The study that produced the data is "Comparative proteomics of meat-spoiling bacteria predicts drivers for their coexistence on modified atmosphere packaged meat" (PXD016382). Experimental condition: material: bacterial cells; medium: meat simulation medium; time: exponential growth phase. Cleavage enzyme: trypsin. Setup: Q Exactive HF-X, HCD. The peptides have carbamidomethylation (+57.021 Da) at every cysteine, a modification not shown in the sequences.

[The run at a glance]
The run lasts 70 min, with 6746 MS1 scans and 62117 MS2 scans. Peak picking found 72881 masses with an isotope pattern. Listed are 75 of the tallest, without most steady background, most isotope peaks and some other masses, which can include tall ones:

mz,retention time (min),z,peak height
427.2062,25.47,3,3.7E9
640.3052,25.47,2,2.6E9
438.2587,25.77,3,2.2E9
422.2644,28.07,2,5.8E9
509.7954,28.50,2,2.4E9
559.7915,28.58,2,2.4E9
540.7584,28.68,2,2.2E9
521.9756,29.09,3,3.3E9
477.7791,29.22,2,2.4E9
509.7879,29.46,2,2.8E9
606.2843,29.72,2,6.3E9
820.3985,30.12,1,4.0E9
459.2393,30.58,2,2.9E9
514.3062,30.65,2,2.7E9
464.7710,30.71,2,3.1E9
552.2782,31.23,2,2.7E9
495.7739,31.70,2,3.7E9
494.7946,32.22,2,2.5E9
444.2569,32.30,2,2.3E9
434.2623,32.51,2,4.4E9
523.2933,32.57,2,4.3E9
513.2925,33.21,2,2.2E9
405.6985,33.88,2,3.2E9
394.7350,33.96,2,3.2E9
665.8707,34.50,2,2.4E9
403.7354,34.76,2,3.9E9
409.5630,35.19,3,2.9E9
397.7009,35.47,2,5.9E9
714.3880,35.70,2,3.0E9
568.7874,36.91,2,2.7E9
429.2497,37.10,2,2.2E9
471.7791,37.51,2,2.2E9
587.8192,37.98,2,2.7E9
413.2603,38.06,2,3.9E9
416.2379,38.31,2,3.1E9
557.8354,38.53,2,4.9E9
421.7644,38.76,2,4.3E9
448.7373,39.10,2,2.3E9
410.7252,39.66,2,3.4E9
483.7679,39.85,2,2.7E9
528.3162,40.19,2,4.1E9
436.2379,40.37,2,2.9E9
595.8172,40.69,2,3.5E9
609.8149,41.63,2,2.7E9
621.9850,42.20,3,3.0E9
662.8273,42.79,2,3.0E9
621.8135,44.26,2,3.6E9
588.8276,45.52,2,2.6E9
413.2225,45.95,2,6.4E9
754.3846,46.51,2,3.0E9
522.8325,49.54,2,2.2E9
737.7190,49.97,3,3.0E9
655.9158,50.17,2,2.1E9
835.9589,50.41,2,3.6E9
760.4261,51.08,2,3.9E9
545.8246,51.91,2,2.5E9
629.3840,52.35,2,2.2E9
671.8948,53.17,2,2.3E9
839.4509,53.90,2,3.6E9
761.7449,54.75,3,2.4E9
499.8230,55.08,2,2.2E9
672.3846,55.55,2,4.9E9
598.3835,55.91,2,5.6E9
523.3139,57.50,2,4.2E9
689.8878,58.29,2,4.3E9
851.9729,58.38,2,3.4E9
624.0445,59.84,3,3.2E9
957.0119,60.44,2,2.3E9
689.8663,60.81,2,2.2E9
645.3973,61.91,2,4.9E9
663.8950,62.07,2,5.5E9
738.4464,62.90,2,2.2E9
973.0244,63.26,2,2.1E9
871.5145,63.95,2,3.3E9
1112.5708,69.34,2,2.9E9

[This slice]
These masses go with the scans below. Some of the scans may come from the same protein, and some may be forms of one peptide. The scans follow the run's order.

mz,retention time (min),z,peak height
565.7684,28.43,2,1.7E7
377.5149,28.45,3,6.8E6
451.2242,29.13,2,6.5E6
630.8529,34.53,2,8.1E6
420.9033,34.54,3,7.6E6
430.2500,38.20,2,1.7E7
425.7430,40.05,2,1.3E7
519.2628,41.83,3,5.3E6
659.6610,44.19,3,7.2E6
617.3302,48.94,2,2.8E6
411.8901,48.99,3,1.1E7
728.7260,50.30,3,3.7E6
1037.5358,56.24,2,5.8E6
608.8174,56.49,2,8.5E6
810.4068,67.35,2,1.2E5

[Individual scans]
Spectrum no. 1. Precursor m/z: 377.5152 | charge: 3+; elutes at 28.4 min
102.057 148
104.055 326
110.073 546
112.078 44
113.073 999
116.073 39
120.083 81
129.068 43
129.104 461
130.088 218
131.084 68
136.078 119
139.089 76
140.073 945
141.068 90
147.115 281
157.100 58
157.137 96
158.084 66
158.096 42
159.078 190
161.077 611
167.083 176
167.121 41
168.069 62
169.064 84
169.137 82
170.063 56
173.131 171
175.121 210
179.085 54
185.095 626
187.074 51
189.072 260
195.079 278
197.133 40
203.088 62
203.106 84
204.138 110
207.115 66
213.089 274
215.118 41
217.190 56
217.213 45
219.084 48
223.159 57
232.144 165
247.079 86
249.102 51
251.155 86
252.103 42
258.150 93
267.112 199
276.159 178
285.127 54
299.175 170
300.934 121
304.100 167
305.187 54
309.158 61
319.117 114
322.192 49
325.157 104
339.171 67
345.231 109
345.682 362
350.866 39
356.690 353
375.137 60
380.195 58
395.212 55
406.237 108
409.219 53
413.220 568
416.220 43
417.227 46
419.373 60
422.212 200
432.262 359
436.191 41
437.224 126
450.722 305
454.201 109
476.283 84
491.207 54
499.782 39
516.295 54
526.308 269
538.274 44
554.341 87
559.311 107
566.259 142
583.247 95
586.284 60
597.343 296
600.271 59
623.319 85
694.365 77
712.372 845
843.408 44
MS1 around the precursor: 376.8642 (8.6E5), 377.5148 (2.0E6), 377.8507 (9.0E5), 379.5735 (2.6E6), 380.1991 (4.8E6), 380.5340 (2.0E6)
Putative peptide: ETGMDAIHEK
Estimated probability: 99%
Source protein: Farnesyl diphosphate synthase (CKN69_12615, A0A7Z8G3A2)
Peak assignments: a1 (102.057), immonium M (104.055), immonium H (110.073), y1-H2O (129.104), y1-NH3 (130.088), y1 (147.115), a2 (203.106), y3++ (207.115), b2-H2O (213.089), y2-H2O (258.150), y2 (276.159), y5++ (299.175), int GMD (304.100), int AIH (322.192), y6++ (356.690), int GMDA (375.137), int IHE (380.195), y3-H2O (395.212), y3 (413.220), y7++ (422.212), y8++ (450.722), y4 (526.308), y5 (597.343), y6-H2O (694.365), y6 (712.372), y7 (843.408)

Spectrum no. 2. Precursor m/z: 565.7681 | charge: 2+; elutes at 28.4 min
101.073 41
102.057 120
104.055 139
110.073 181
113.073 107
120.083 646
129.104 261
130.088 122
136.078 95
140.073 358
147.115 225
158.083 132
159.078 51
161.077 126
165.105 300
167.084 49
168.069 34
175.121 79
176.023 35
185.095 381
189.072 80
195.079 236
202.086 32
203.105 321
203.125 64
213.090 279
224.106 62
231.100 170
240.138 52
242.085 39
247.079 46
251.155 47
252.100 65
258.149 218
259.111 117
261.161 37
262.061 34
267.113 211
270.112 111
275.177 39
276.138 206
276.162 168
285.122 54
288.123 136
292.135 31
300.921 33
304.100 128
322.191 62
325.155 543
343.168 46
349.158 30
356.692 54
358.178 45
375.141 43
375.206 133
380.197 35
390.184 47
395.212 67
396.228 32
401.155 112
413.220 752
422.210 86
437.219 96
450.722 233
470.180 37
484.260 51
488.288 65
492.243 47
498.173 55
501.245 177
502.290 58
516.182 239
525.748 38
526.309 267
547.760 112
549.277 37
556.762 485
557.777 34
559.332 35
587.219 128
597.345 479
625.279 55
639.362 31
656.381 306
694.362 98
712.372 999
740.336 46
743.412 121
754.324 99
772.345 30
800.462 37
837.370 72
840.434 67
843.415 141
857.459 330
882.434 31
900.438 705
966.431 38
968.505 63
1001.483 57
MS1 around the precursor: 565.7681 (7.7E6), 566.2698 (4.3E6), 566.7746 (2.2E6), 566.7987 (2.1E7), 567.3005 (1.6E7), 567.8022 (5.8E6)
Same neutral mass as scan 1, at another charge and at about the same time. Shared peaks include scan 1's y3, y4, y5, y6, y6++, y7, y7++ and y8++.
Putative peptide: ETGMDAIHEK
Estimated probability: 99%
Source protein: Farnesyl diphosphate synthase (CKN69_12615, A0A7Z8G3A2)
Peak assignments: a1 (102.057), immonium M (104.055), immonium H (110.073), y1-H2O (129.104), y1-NH3 (130.088), y1 (147.115), int TG (159.078), int GM-CO (161.077), int GM (189.072), a2 (203.105), b2-H2O (213.090), b2 (231.100), int MD (247.079), int IH (251.155), y2-H2O (258.149), int HE (267.113), b3-H2O (270.112), y2 (276.162), b3 (288.123), int GMD (304.100), int AIH (322.191), y6++ (356.692), int GMDA (375.141), int IHE (380.197), y3-H2O (395.212), b4-H2O (401.155), y3 (413.220), y7++ (422.210), int DAIH (437.219), y8++ (450.722), y9-H2O++ (492.243), y9++ (501.245), b5-H2O (516.182), y4 (526.309), parent-H2O++ (556.762), b6-H2O (587.219), y5 (597.345), y6-H2O (694.362), y6 (712.372), b8-H2O (837.370), y7 (843.415), y8-H2O (882.434), y8 (900.438), y9 (1001.483)

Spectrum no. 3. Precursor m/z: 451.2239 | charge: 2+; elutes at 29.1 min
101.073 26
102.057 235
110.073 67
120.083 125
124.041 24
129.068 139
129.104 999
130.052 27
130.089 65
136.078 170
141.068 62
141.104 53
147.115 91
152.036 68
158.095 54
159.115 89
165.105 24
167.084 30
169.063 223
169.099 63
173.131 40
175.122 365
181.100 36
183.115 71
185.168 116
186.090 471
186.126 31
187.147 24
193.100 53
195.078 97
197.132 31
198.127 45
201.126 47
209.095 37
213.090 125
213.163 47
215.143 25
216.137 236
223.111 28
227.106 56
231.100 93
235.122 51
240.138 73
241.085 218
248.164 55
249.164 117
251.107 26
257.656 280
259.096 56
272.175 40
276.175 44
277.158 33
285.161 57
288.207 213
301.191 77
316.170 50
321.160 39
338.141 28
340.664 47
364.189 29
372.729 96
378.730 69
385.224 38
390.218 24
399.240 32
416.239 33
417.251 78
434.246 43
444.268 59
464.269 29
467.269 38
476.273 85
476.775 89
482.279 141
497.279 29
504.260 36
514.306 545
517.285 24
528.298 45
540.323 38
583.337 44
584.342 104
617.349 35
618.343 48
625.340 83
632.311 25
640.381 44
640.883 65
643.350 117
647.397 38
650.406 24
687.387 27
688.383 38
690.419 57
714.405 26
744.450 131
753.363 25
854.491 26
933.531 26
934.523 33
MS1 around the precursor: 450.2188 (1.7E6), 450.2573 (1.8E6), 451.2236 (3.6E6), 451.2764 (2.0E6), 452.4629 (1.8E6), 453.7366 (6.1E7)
Putative peptide: EEEPEIR
Estimated probability: 99%
Source protein: Na+/H+ antiporter (CKN69_12475, A0A2R8A1H5)
Peak assignments: a1 (102.057), y1-NH3 (158.095), y1 (175.122), a2 (231.100), b2-H2O (241.085), y4++ (257.656), b2 (259.096), y2 (288.207), y3-H2O (399.240), y3 (417.251), y4-NH3 (497.279), y4 (514.306), y5-H2O (625.340), y5 (643.350)

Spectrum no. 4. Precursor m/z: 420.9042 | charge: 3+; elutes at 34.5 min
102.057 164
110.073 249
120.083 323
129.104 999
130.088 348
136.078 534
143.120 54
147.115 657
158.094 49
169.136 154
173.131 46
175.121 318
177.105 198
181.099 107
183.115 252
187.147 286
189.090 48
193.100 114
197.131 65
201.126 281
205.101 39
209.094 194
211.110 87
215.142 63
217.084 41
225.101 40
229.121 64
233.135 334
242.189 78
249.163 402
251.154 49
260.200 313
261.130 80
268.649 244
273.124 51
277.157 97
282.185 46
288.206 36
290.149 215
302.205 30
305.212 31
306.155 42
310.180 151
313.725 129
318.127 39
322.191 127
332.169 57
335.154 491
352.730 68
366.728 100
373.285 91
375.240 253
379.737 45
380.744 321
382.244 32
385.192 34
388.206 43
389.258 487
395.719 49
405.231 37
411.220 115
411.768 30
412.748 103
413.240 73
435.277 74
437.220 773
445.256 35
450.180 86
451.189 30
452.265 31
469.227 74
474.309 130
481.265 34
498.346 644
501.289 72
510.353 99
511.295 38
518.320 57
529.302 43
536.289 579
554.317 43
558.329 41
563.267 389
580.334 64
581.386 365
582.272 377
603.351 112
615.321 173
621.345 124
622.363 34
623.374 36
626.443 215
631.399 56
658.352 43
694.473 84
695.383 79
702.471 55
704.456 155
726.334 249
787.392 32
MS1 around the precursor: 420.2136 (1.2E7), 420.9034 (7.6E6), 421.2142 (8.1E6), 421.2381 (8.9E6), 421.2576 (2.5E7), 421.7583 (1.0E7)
Putative peptide: KLADTEEVSIR
Estimated probability: 85%
Other possibilities: another sequence or form 15%
Source protein: Na+/H+ antiporter (CKN69_12475, A0A2R8A1H5)
Peak assignments: immonium E (102.057), y1-NH3 (158.094), y1 (175.121), b2 (242.189), y2 (288.206), y3 (375.240), b7-H2O++ (385.192), b4-NH3 (411.220), y4 (474.309), b5-H2O (511.295), b5 (529.302), y5 (603.351), b6 (658.352), b7 (787.392)
Probably mixed in: M(+15.99)LAHLLK [z=2] - y1 (147.115), y2 (260.200), b2 (261.130), b3 (332.169), y3 (373.285), b4 (469.227), y5 (581.386), y6 (694.473)

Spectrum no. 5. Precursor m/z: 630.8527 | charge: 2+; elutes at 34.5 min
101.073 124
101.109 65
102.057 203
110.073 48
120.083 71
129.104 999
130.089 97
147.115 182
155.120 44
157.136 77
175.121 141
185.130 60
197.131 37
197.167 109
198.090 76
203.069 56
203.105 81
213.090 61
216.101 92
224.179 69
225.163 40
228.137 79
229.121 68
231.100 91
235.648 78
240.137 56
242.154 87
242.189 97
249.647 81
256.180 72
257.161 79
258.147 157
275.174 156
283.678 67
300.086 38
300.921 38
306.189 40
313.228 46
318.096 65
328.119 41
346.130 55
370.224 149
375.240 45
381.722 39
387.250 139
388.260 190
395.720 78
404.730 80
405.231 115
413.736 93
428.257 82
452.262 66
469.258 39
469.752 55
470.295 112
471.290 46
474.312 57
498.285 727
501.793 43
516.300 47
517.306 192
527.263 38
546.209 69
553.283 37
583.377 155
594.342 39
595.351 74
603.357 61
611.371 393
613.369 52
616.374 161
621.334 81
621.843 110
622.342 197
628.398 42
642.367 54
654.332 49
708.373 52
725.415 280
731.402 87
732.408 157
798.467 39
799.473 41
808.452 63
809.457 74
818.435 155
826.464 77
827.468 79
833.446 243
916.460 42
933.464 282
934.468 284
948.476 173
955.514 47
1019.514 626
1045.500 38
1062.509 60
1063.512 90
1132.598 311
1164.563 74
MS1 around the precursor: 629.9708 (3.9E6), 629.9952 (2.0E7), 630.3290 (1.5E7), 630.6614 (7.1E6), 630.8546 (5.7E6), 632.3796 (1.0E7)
Same neutral mass as scan 4, at another charge and at about the same time. Shared peaks include scan 4's b2, y1, y3, y4 and y5.
Putative peptide: KLADTEEVSIR
Estimated probability: 95%
Source protein: Na+/H+ antiporter (CKN69_12475, A0A2R8A1H5)
Peak assignments: a1 (101.109), immonium E (102.057), y1 (175.121), b2-H2O (224.179), b2-NH3 (225.163), b2 (242.189), b3 (313.228), int DTE-H2O (328.119), int DTE (346.130), y3 (375.240), b4 (428.257), y4 (474.312), y5 (603.357), parent-H2O++ (621.843), parent-NH3++ (622.342), y7 (833.446), y8 (948.476), y9 (1019.514), y10 (1132.598)
Probably mixed in: RVNQLNTEDSDVELQK [z=3] - y1 (147.115), b2 (256.180), y2 (275.174), b3 (370.224), y3 (388.260), b4 (498.285), y4 (517.306), b5 (611.371), y5 (616.374), b6 (725.415), y6 (731.402), y7 (818.435), b7 (826.464), y8 (933.464), b8 (955.514), y9 (1062.509)

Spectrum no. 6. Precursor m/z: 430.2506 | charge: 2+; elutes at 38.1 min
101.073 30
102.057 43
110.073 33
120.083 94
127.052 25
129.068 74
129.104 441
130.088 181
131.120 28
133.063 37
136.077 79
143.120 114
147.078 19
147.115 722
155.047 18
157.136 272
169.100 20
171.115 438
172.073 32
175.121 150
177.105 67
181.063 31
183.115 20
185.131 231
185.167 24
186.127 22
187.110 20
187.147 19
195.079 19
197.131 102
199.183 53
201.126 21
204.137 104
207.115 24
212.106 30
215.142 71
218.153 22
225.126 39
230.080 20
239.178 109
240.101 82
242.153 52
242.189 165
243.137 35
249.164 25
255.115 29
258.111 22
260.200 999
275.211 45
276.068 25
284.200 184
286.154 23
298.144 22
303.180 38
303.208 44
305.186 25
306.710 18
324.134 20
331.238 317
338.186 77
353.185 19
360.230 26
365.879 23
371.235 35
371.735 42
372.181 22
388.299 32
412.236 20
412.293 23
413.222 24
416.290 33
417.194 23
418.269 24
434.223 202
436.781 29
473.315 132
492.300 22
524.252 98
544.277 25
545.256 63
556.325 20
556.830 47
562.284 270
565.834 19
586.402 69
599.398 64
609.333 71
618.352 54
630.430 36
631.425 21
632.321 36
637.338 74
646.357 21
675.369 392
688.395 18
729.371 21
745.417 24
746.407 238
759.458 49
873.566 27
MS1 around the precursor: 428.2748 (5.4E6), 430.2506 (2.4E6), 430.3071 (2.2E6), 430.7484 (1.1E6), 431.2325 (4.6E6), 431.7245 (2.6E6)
Putative peptide: LALQMQR
Estimated probability: 99%
Source protein: Na+/H+ antiporter (CKN69_12475, A0A2R8A1H5)
Peak assignments: immonium Q (101.073), a2 (157.136), y1 (175.121), b2 (185.131), y2-NH3 (286.154), y2 (303.180), y5++ (338.186), y3-NH3 (417.194), y3 (434.223), y4-NH3 (545.256), y4 (562.284), y5 (675.369), y6 (746.407)
Probably mixed in: DCIIGGVK [z=2] - y1 (147.115), b2 (276.068), y3 (303.208), y4 (360.230), y5 (473.315), y6 (586.402)

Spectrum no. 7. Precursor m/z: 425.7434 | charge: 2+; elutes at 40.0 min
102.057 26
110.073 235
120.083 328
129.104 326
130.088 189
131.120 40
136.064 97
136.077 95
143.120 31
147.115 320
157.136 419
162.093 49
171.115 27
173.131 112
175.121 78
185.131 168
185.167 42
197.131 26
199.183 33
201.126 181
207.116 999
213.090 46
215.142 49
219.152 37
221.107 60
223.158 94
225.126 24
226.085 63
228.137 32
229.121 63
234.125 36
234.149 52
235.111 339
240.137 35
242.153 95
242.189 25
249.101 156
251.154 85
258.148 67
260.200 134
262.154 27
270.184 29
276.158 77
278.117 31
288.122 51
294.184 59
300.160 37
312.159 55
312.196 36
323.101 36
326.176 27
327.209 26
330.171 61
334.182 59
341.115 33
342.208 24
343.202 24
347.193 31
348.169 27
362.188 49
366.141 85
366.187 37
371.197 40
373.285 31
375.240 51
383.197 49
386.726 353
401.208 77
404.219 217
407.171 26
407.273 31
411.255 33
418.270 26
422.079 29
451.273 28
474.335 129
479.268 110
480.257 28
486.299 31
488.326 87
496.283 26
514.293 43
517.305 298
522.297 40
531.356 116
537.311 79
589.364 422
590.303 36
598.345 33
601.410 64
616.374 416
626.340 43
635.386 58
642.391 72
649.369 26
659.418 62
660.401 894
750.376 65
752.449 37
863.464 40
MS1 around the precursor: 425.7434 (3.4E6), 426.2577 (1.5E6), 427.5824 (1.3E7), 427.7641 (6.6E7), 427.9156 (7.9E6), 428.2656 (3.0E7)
Putative peptide: SFVLGAEK
Estimated probability: 99%
Source protein: Na+/H+ antiporter (CKN69_12475, A0A2R8A1H5)
Peak assignments: immonium E (102.057), immonium F (120.083), y1-H2O (129.104), y1-NH3 (130.088), y1 (147.115), a2 (207.116), b2 (235.111), int LGA (242.153), y2-H2O (258.148), int VLG (270.184), y2 (276.158), y3-NH3 (330.171), b3 (334.182), y3 (347.193), int LGAE (371.197), y4 (404.219), y5 (517.305), y6 (616.374)

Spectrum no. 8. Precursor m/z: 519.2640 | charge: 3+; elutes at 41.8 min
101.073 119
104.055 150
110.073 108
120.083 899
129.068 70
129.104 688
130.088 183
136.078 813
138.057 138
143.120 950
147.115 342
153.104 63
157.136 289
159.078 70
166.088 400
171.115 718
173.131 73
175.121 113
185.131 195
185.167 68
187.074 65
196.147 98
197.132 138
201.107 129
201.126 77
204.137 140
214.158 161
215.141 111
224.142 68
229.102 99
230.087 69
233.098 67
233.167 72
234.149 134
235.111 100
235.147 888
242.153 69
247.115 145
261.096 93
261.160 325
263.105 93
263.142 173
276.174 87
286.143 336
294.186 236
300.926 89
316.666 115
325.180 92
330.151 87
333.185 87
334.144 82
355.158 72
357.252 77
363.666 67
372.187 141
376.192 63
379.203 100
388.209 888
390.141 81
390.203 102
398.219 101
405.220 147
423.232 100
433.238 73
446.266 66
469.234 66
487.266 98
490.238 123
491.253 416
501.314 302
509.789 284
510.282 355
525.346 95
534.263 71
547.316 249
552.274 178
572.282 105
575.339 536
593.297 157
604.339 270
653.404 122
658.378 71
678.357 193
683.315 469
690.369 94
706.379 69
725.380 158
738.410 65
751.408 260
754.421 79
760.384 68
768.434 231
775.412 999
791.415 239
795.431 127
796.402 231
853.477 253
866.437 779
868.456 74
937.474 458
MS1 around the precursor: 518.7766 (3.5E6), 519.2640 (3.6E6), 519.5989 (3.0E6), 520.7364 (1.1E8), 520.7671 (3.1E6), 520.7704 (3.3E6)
Putative peptide: FKNNQQIMEEFK
Estimated probability: 90%
Source protein: Na+/H+ antiporter (CKN69_12475, A0A2R8A1H5)
Peak assignments: immonium Q (101.073), immonium M (104.055), immonium F (120.083), y1-H2O (129.104), y1-NH3 (130.088), y1 (147.115), b2 (276.174), y2 (294.186), b5++ (316.666), y3-H2O (405.220), y3 (423.232), y4-H2O (534.263), y4 (552.274), y5 (683.315), b6 (760.384), y6 (796.402)
Probably mixed in: VYPMTLEGK [z=2] - y2 (204.137), b2 (263.142), y4 (446.266), y5 (547.316), y6 (678.357), y7 (775.412)

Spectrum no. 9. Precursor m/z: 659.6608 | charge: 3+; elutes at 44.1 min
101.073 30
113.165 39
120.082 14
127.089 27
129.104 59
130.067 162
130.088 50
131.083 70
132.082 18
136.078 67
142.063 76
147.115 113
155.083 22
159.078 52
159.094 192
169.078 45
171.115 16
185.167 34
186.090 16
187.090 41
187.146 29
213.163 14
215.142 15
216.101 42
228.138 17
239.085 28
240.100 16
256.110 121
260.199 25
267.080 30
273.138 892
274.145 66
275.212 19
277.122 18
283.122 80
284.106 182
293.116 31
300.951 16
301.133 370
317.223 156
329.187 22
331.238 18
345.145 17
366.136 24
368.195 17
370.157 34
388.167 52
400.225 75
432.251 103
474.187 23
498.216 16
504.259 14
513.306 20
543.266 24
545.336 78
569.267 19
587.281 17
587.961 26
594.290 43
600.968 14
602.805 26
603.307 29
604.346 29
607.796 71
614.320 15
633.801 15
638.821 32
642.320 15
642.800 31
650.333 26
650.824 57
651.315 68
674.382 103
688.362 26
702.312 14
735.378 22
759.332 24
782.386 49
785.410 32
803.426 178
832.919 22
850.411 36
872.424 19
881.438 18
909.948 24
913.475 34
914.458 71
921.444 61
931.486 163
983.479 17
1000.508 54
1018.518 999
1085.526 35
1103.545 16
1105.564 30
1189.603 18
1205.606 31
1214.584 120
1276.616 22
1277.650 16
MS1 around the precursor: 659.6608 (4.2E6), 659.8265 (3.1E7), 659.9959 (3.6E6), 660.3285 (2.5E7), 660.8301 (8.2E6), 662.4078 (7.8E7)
Putative peptide: SAGPTGMVAGQVADMEAEKK
Estimated probability: 90%
Source protein: Farnesyl diphosphate synthase (CKN69_12615, A0A7Z8G3A2)
Peak assignments: immonium Q (101.073), y1-H2O (129.104), y1-NH3 (130.088), a2 (131.083), y1 (147.115), b2 (159.078), b3 (216.101), y2 (275.212), y6++ (368.195), y17+++ (587.961), y11-H2O++ (594.290), y11++ (603.307), y5 (604.346), y12++ (638.821), y13++ (688.362), y6 (735.378), y15++ (782.386), y16++ (832.919), y7 (850.411), y17-H2O++ (872.424), y17++ (881.438), y18++ (909.948), y8 (921.444), y11 (1205.606), y12 (1276.616)
Probably mixed in: NWSQEEIDGIK [z=2] - y2 (260.199), b2 (301.133), y3 (317.223), b3 (388.167), y4 (432.251), y5 (545.336), y6 (674.382), y7 (803.426), y8 (931.486), y9 (1018.518)

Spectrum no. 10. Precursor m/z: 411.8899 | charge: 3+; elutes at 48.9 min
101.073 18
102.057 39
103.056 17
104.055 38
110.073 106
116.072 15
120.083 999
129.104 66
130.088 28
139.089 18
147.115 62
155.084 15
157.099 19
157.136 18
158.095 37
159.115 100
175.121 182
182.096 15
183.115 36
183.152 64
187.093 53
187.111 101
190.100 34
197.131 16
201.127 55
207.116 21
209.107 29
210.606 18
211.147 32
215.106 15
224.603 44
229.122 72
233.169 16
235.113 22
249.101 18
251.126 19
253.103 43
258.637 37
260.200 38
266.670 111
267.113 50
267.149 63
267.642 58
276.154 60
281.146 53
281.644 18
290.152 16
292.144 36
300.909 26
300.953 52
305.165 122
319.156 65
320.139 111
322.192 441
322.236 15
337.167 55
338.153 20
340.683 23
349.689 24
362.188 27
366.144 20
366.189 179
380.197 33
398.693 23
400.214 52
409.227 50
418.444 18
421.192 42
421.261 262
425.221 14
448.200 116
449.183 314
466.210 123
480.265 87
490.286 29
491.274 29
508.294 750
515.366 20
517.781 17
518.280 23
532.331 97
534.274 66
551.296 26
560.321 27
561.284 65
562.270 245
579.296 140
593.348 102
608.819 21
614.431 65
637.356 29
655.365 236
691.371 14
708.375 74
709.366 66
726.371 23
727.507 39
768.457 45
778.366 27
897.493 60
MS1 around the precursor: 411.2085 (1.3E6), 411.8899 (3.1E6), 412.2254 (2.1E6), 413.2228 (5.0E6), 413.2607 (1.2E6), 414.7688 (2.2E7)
Putative peptide: QAHELFSVFR
Estimated probability: 99%
Source protein: Na+/H+ antiporter (CKN69_12475, A0A2R8A1H5)
Peak assignments: a1 (101.073), immonium E (102.057), immonium H (110.073), immonium F (120.083), y1-NH3 (158.095), int SV-CO (159.115), y1 (175.121), b2-H2O (182.096), int SV (187.111), int AH (209.107), b4-H2O++ (224.603), int HE-H2O (249.101), int HE (267.113), b5-H2O++ (281.146), b5++ (290.152), y2-NH3 (305.165), b3-H2O (319.156), b3-NH3 (320.139), y2 (322.192), b3 (337.167), int AHE (338.153), int HEL-H2O (362.188), int HEL (380.197), b7-NH3++ (398.693), y3 (421.261), b4-H2O (448.200), b4-NH3 (449.183), b4 (466.210), y4-H2O (490.286), y4 (508.294), y8++ (517.781), b5-H2O (561.284), b5-NH3 (562.270), b5 (579.296), y5-H2O (637.356), y5 (655.365), b6 (726.371), y6 (768.457), y7 (897.493)
Probably mixed in: LDLASFR [z=2] - b2 (229.122), y3 (409.227), y4 (480.265), y5 (593.348), y6 (708.375)

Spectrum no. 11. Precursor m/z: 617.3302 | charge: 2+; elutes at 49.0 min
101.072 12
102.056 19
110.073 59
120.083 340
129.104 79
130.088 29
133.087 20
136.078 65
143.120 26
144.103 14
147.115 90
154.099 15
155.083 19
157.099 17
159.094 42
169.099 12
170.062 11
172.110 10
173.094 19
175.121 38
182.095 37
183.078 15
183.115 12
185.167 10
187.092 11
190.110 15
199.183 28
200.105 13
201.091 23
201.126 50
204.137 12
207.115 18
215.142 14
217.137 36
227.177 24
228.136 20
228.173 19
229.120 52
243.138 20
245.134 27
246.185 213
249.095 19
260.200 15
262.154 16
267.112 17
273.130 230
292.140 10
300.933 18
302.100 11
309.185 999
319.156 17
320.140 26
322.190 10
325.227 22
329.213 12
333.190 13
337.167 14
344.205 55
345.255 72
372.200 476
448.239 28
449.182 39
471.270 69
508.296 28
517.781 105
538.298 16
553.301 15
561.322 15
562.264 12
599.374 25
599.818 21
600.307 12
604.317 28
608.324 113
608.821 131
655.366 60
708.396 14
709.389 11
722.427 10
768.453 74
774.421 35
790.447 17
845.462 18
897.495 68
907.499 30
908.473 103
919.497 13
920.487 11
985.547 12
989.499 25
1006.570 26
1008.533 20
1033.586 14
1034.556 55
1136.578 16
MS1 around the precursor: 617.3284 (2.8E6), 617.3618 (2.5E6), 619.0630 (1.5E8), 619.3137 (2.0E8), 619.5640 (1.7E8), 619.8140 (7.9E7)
Same neutral mass as scan 10, in a different charge state and at about the same time. Shared peaks include that scan's b3, y1, y2, y4, y5, y6, y7 and y8++.
Putative peptide: QAHELFSVFR
Estimated probability: 99%
Source protein: Na+/H+ antiporter (CKN69_12475, A0A2R8A1H5)
Peak assignments: a1 (101.072), immonium E (102.056), immonium H (110.073), immonium F (120.083), a2 (172.110), y1 (175.121), b2-H2O (182.095), b2-NH3 (183.078), b2 (200.105), b3-H2O (319.156), b3-NH3 (320.140), y2 (322.190), b3 (337.167), b4-NH3 (449.182), y4 (508.296), y8++ (517.781), y9++ (553.301), b5-NH3 (562.264), parent-H2O++ (608.324), parent-NH3++ (608.821), y5 (655.366), y6 (768.453), y7 (897.495), y8 (1034.556)

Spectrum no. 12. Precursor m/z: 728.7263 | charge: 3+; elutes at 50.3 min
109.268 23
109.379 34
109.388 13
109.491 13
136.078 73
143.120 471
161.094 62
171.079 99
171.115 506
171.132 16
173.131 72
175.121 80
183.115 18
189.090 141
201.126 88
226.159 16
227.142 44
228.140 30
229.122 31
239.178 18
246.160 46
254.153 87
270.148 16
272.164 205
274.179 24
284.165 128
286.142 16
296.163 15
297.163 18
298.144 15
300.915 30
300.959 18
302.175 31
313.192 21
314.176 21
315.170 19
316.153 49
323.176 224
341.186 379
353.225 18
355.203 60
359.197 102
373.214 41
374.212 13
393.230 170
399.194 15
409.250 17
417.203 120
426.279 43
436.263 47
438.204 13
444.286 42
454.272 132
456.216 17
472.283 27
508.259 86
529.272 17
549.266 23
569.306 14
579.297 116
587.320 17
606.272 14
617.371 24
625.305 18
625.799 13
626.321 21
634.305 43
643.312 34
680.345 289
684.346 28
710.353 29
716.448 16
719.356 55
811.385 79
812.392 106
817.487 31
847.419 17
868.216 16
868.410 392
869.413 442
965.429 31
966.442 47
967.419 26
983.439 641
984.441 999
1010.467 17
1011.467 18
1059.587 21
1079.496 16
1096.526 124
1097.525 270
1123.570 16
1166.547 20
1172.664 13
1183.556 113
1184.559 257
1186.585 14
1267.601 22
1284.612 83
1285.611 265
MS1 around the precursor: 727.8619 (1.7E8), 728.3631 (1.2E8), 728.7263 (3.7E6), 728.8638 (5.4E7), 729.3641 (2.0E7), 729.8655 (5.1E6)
Putative peptide: none found

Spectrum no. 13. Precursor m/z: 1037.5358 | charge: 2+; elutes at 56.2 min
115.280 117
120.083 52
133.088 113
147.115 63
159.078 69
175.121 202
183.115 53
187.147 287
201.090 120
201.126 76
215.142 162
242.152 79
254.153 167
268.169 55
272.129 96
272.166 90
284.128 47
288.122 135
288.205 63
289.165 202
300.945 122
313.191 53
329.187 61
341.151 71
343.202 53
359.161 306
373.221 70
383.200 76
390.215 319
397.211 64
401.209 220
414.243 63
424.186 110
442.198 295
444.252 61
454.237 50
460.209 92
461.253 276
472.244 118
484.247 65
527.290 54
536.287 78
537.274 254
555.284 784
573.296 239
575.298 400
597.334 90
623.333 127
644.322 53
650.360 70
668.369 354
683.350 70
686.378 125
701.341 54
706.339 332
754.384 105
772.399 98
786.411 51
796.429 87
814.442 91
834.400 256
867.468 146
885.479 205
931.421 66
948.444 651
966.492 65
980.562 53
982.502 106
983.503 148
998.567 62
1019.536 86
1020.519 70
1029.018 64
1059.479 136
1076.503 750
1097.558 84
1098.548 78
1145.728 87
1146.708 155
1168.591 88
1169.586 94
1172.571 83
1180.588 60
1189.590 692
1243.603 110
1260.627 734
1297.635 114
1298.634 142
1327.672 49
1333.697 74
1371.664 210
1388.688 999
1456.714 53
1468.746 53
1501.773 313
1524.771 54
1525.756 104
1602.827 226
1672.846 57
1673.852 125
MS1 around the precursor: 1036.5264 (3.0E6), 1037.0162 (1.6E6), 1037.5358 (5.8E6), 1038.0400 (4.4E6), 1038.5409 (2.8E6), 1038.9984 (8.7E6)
Putative peptide: ISAEATIQALQNQMNATNR
Estimated probability: 98%
Source protein: Na+/H+ antiporter (CKN69_12475, A0A2R8A1H5)
Peak assignments: int SA (159.078), y1 (175.121), b2-H2O (183.115), int TI-CO (187.147), int AE (201.090), b2 (201.126), int TI (215.142), int IQ (242.152), b3-H2O (254.153), int AEA (272.129), b3 (272.166), int SAE (288.122), y2 (289.165), int IQA (313.191), int TIQ (343.202), int SAEA (359.161), b4-H2O (383.200), y3 (390.215), b4 (401.209), int ATIQ (414.243), a5 (444.252), b5-H2O (454.237), y4 (461.253), b5 (472.244), b6-H2O (555.284), b6 (573.296), y5 (575.298), b7-H2O (668.369), b7 (686.378), y6 (706.339), b8-H2O (796.429), b8 (814.442), y7 (834.400), b9-H2O (867.468), b9 (885.479), y8-NH3 (931.421), y8 (948.444), b10-H2O (980.562), b10 (998.567), parent-NH3++ (1029.018), y9-NH3 (1059.479), y9 (1076.503), y10-NH3 (1172.571), y10 (1189.590), y11-NH3 (1243.603), y11 (1260.627), y12-NH3 (1371.664), y12 (1388.688), y13 (1501.773), y14 (1602.827), y15 (1673.852)

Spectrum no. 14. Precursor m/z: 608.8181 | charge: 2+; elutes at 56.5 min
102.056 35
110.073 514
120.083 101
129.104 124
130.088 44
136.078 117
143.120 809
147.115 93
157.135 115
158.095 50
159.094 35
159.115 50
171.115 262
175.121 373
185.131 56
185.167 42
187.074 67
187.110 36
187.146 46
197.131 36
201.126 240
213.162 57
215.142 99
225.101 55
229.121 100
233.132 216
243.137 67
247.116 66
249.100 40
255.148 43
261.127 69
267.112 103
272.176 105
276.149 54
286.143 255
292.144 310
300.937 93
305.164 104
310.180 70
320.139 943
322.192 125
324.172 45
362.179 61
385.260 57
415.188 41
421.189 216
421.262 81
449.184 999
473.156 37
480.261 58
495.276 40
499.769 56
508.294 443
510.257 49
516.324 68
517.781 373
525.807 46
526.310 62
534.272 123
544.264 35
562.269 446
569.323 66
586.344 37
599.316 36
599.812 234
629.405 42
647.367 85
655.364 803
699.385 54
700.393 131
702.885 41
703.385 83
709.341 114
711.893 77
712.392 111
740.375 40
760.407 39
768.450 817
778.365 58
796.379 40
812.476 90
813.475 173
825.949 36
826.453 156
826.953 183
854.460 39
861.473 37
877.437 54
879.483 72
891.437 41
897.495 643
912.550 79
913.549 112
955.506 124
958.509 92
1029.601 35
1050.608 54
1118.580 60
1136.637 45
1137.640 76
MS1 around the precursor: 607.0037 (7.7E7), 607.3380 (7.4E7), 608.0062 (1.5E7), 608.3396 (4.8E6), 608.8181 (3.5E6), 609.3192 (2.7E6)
Compared with scan 11, the neutral mass is about 17.02 Da lighter. Shared peaks include that scan's y1, y2, y4, y5, y6, y7 and y8++. Shifted by that mass: that scan's b3 to 320.139.
Putative peptide: (-17.03)-QAHELFSVFR
Estimated probability: 99%
Source protein: Na+/H+ antiporter (CKN69_12475, A0A2R8A1H5)
Peak assignments: immonium E (102.056), immonium H (110.073), immonium F (120.083), y1-NH3 (158.095), int SV-CO (159.115), y1 (175.121), int SV (187.110), int EL-CO (215.142), int EL (243.137), int HE-H2O (249.100), int HE (267.112), a3 (292.144), y2-NH3 (305.164), b3 (320.139), y2 (322.192), a4 (421.189), y3 (421.262), b4 (449.184), y4 (508.294), y8++ (517.781), a5 (534.272), b5-H2O (544.264), b5 (562.269), parent-H2O++ (599.812), y5 (655.364), b6 (709.341), y6 (768.450), b7-H2O (778.365), b7 (796.379), b8-H2O (877.437), y7-H2O (879.483), y7 (897.495)

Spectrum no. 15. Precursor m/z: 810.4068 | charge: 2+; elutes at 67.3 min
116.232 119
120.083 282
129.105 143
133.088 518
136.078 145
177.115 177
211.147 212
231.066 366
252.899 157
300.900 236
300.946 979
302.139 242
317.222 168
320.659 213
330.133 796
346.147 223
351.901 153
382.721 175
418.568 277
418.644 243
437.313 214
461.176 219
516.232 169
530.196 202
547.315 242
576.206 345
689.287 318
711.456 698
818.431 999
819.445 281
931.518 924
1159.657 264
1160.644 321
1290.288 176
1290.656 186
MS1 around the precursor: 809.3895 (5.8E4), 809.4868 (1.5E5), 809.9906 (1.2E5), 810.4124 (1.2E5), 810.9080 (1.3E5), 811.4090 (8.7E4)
Putative peptide: DDVMDIIGDVTELGK
Estimated probability: 99%
Source protein: Farnesyl diphosphate synthase (CKN69_12615, A0A7Z8G3A2)
Peak assignments: y1-H2O (129.105), b2 (231.066), a3 (302.139), y3 (317.222), b3 (330.133), int DVM (346.147), b4 (461.176), y5 (547.315), b5 (576.206), b6 (689.287), y8 (818.431), y9 (931.518)

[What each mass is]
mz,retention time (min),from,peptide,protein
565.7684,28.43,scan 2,ETGMDAIHEK,Farnesyl diphosphate synthase (A0A7Z8G3A2)
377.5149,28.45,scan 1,ETGMDAIHEK,Farnesyl diphosphate synthase (A0A7Z8G3A2)
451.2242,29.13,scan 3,EEEPEIR,Na+/H+ antiporter (A0A2R8A1H5)
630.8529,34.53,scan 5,KLADTEEVSIR,Na+/H+ antiporter (A0A2R8A1H5)
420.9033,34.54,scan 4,KLADTEEVSIR,Na+/H+ antiporter (A0A2R8A1H5)
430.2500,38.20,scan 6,LALQMQR,Na+/H+ antiporter (A0A2R8A1H5)
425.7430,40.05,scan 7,SFVLGAEK,Na+/H+ antiporter (A0A2R8A1H5)
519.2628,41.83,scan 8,FKNNQQIMEEFK,Na+/H+ antiporter (A0A2R8A1H5)
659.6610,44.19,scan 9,SAGPTGMVAGQVADMEAEKK,Farnesyl diphosphate synthase (A0A7Z8G3A2)
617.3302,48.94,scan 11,QAHELFSVFR,Na+/H+ antiporter (A0A2R8A1H5)
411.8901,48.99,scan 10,QAHELFSVFR,Na+/H+ antiporter (A0A2R8A1H5)
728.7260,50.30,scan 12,unknown,-
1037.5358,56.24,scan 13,ISAEATIQALQNQMNATNR,Na+/H+ antiporter (A0A2R8A1H5)
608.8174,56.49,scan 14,(-17.03)-QAHELFSVFR,Na+/H+ antiporter (A0A2R8A1H5)
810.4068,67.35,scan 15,DDVMDIIGDVTELGK,Farnesyl diphosphate synthase (A0A7Z8G3A2)

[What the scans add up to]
- Scans 1, 2, 9 and 15: 3 peptides of Farnesyl diphosphate synthase (CKN69_12615, A0A7Z8G3A2). These scans cover residues 145-164 and 219-243 of its 296 residues.
- Scans 3, 4, 5, 6, 7, 8, 10, 11, 13 and 14: 7 peptides of Na+/H+ antiporter (CKN69_12475, A0A2R8A1H5). These scans cover residues 352-359, 433-439, 482-492, 526-535, 579-590, 595-613 and 646-652 of its 689 residues.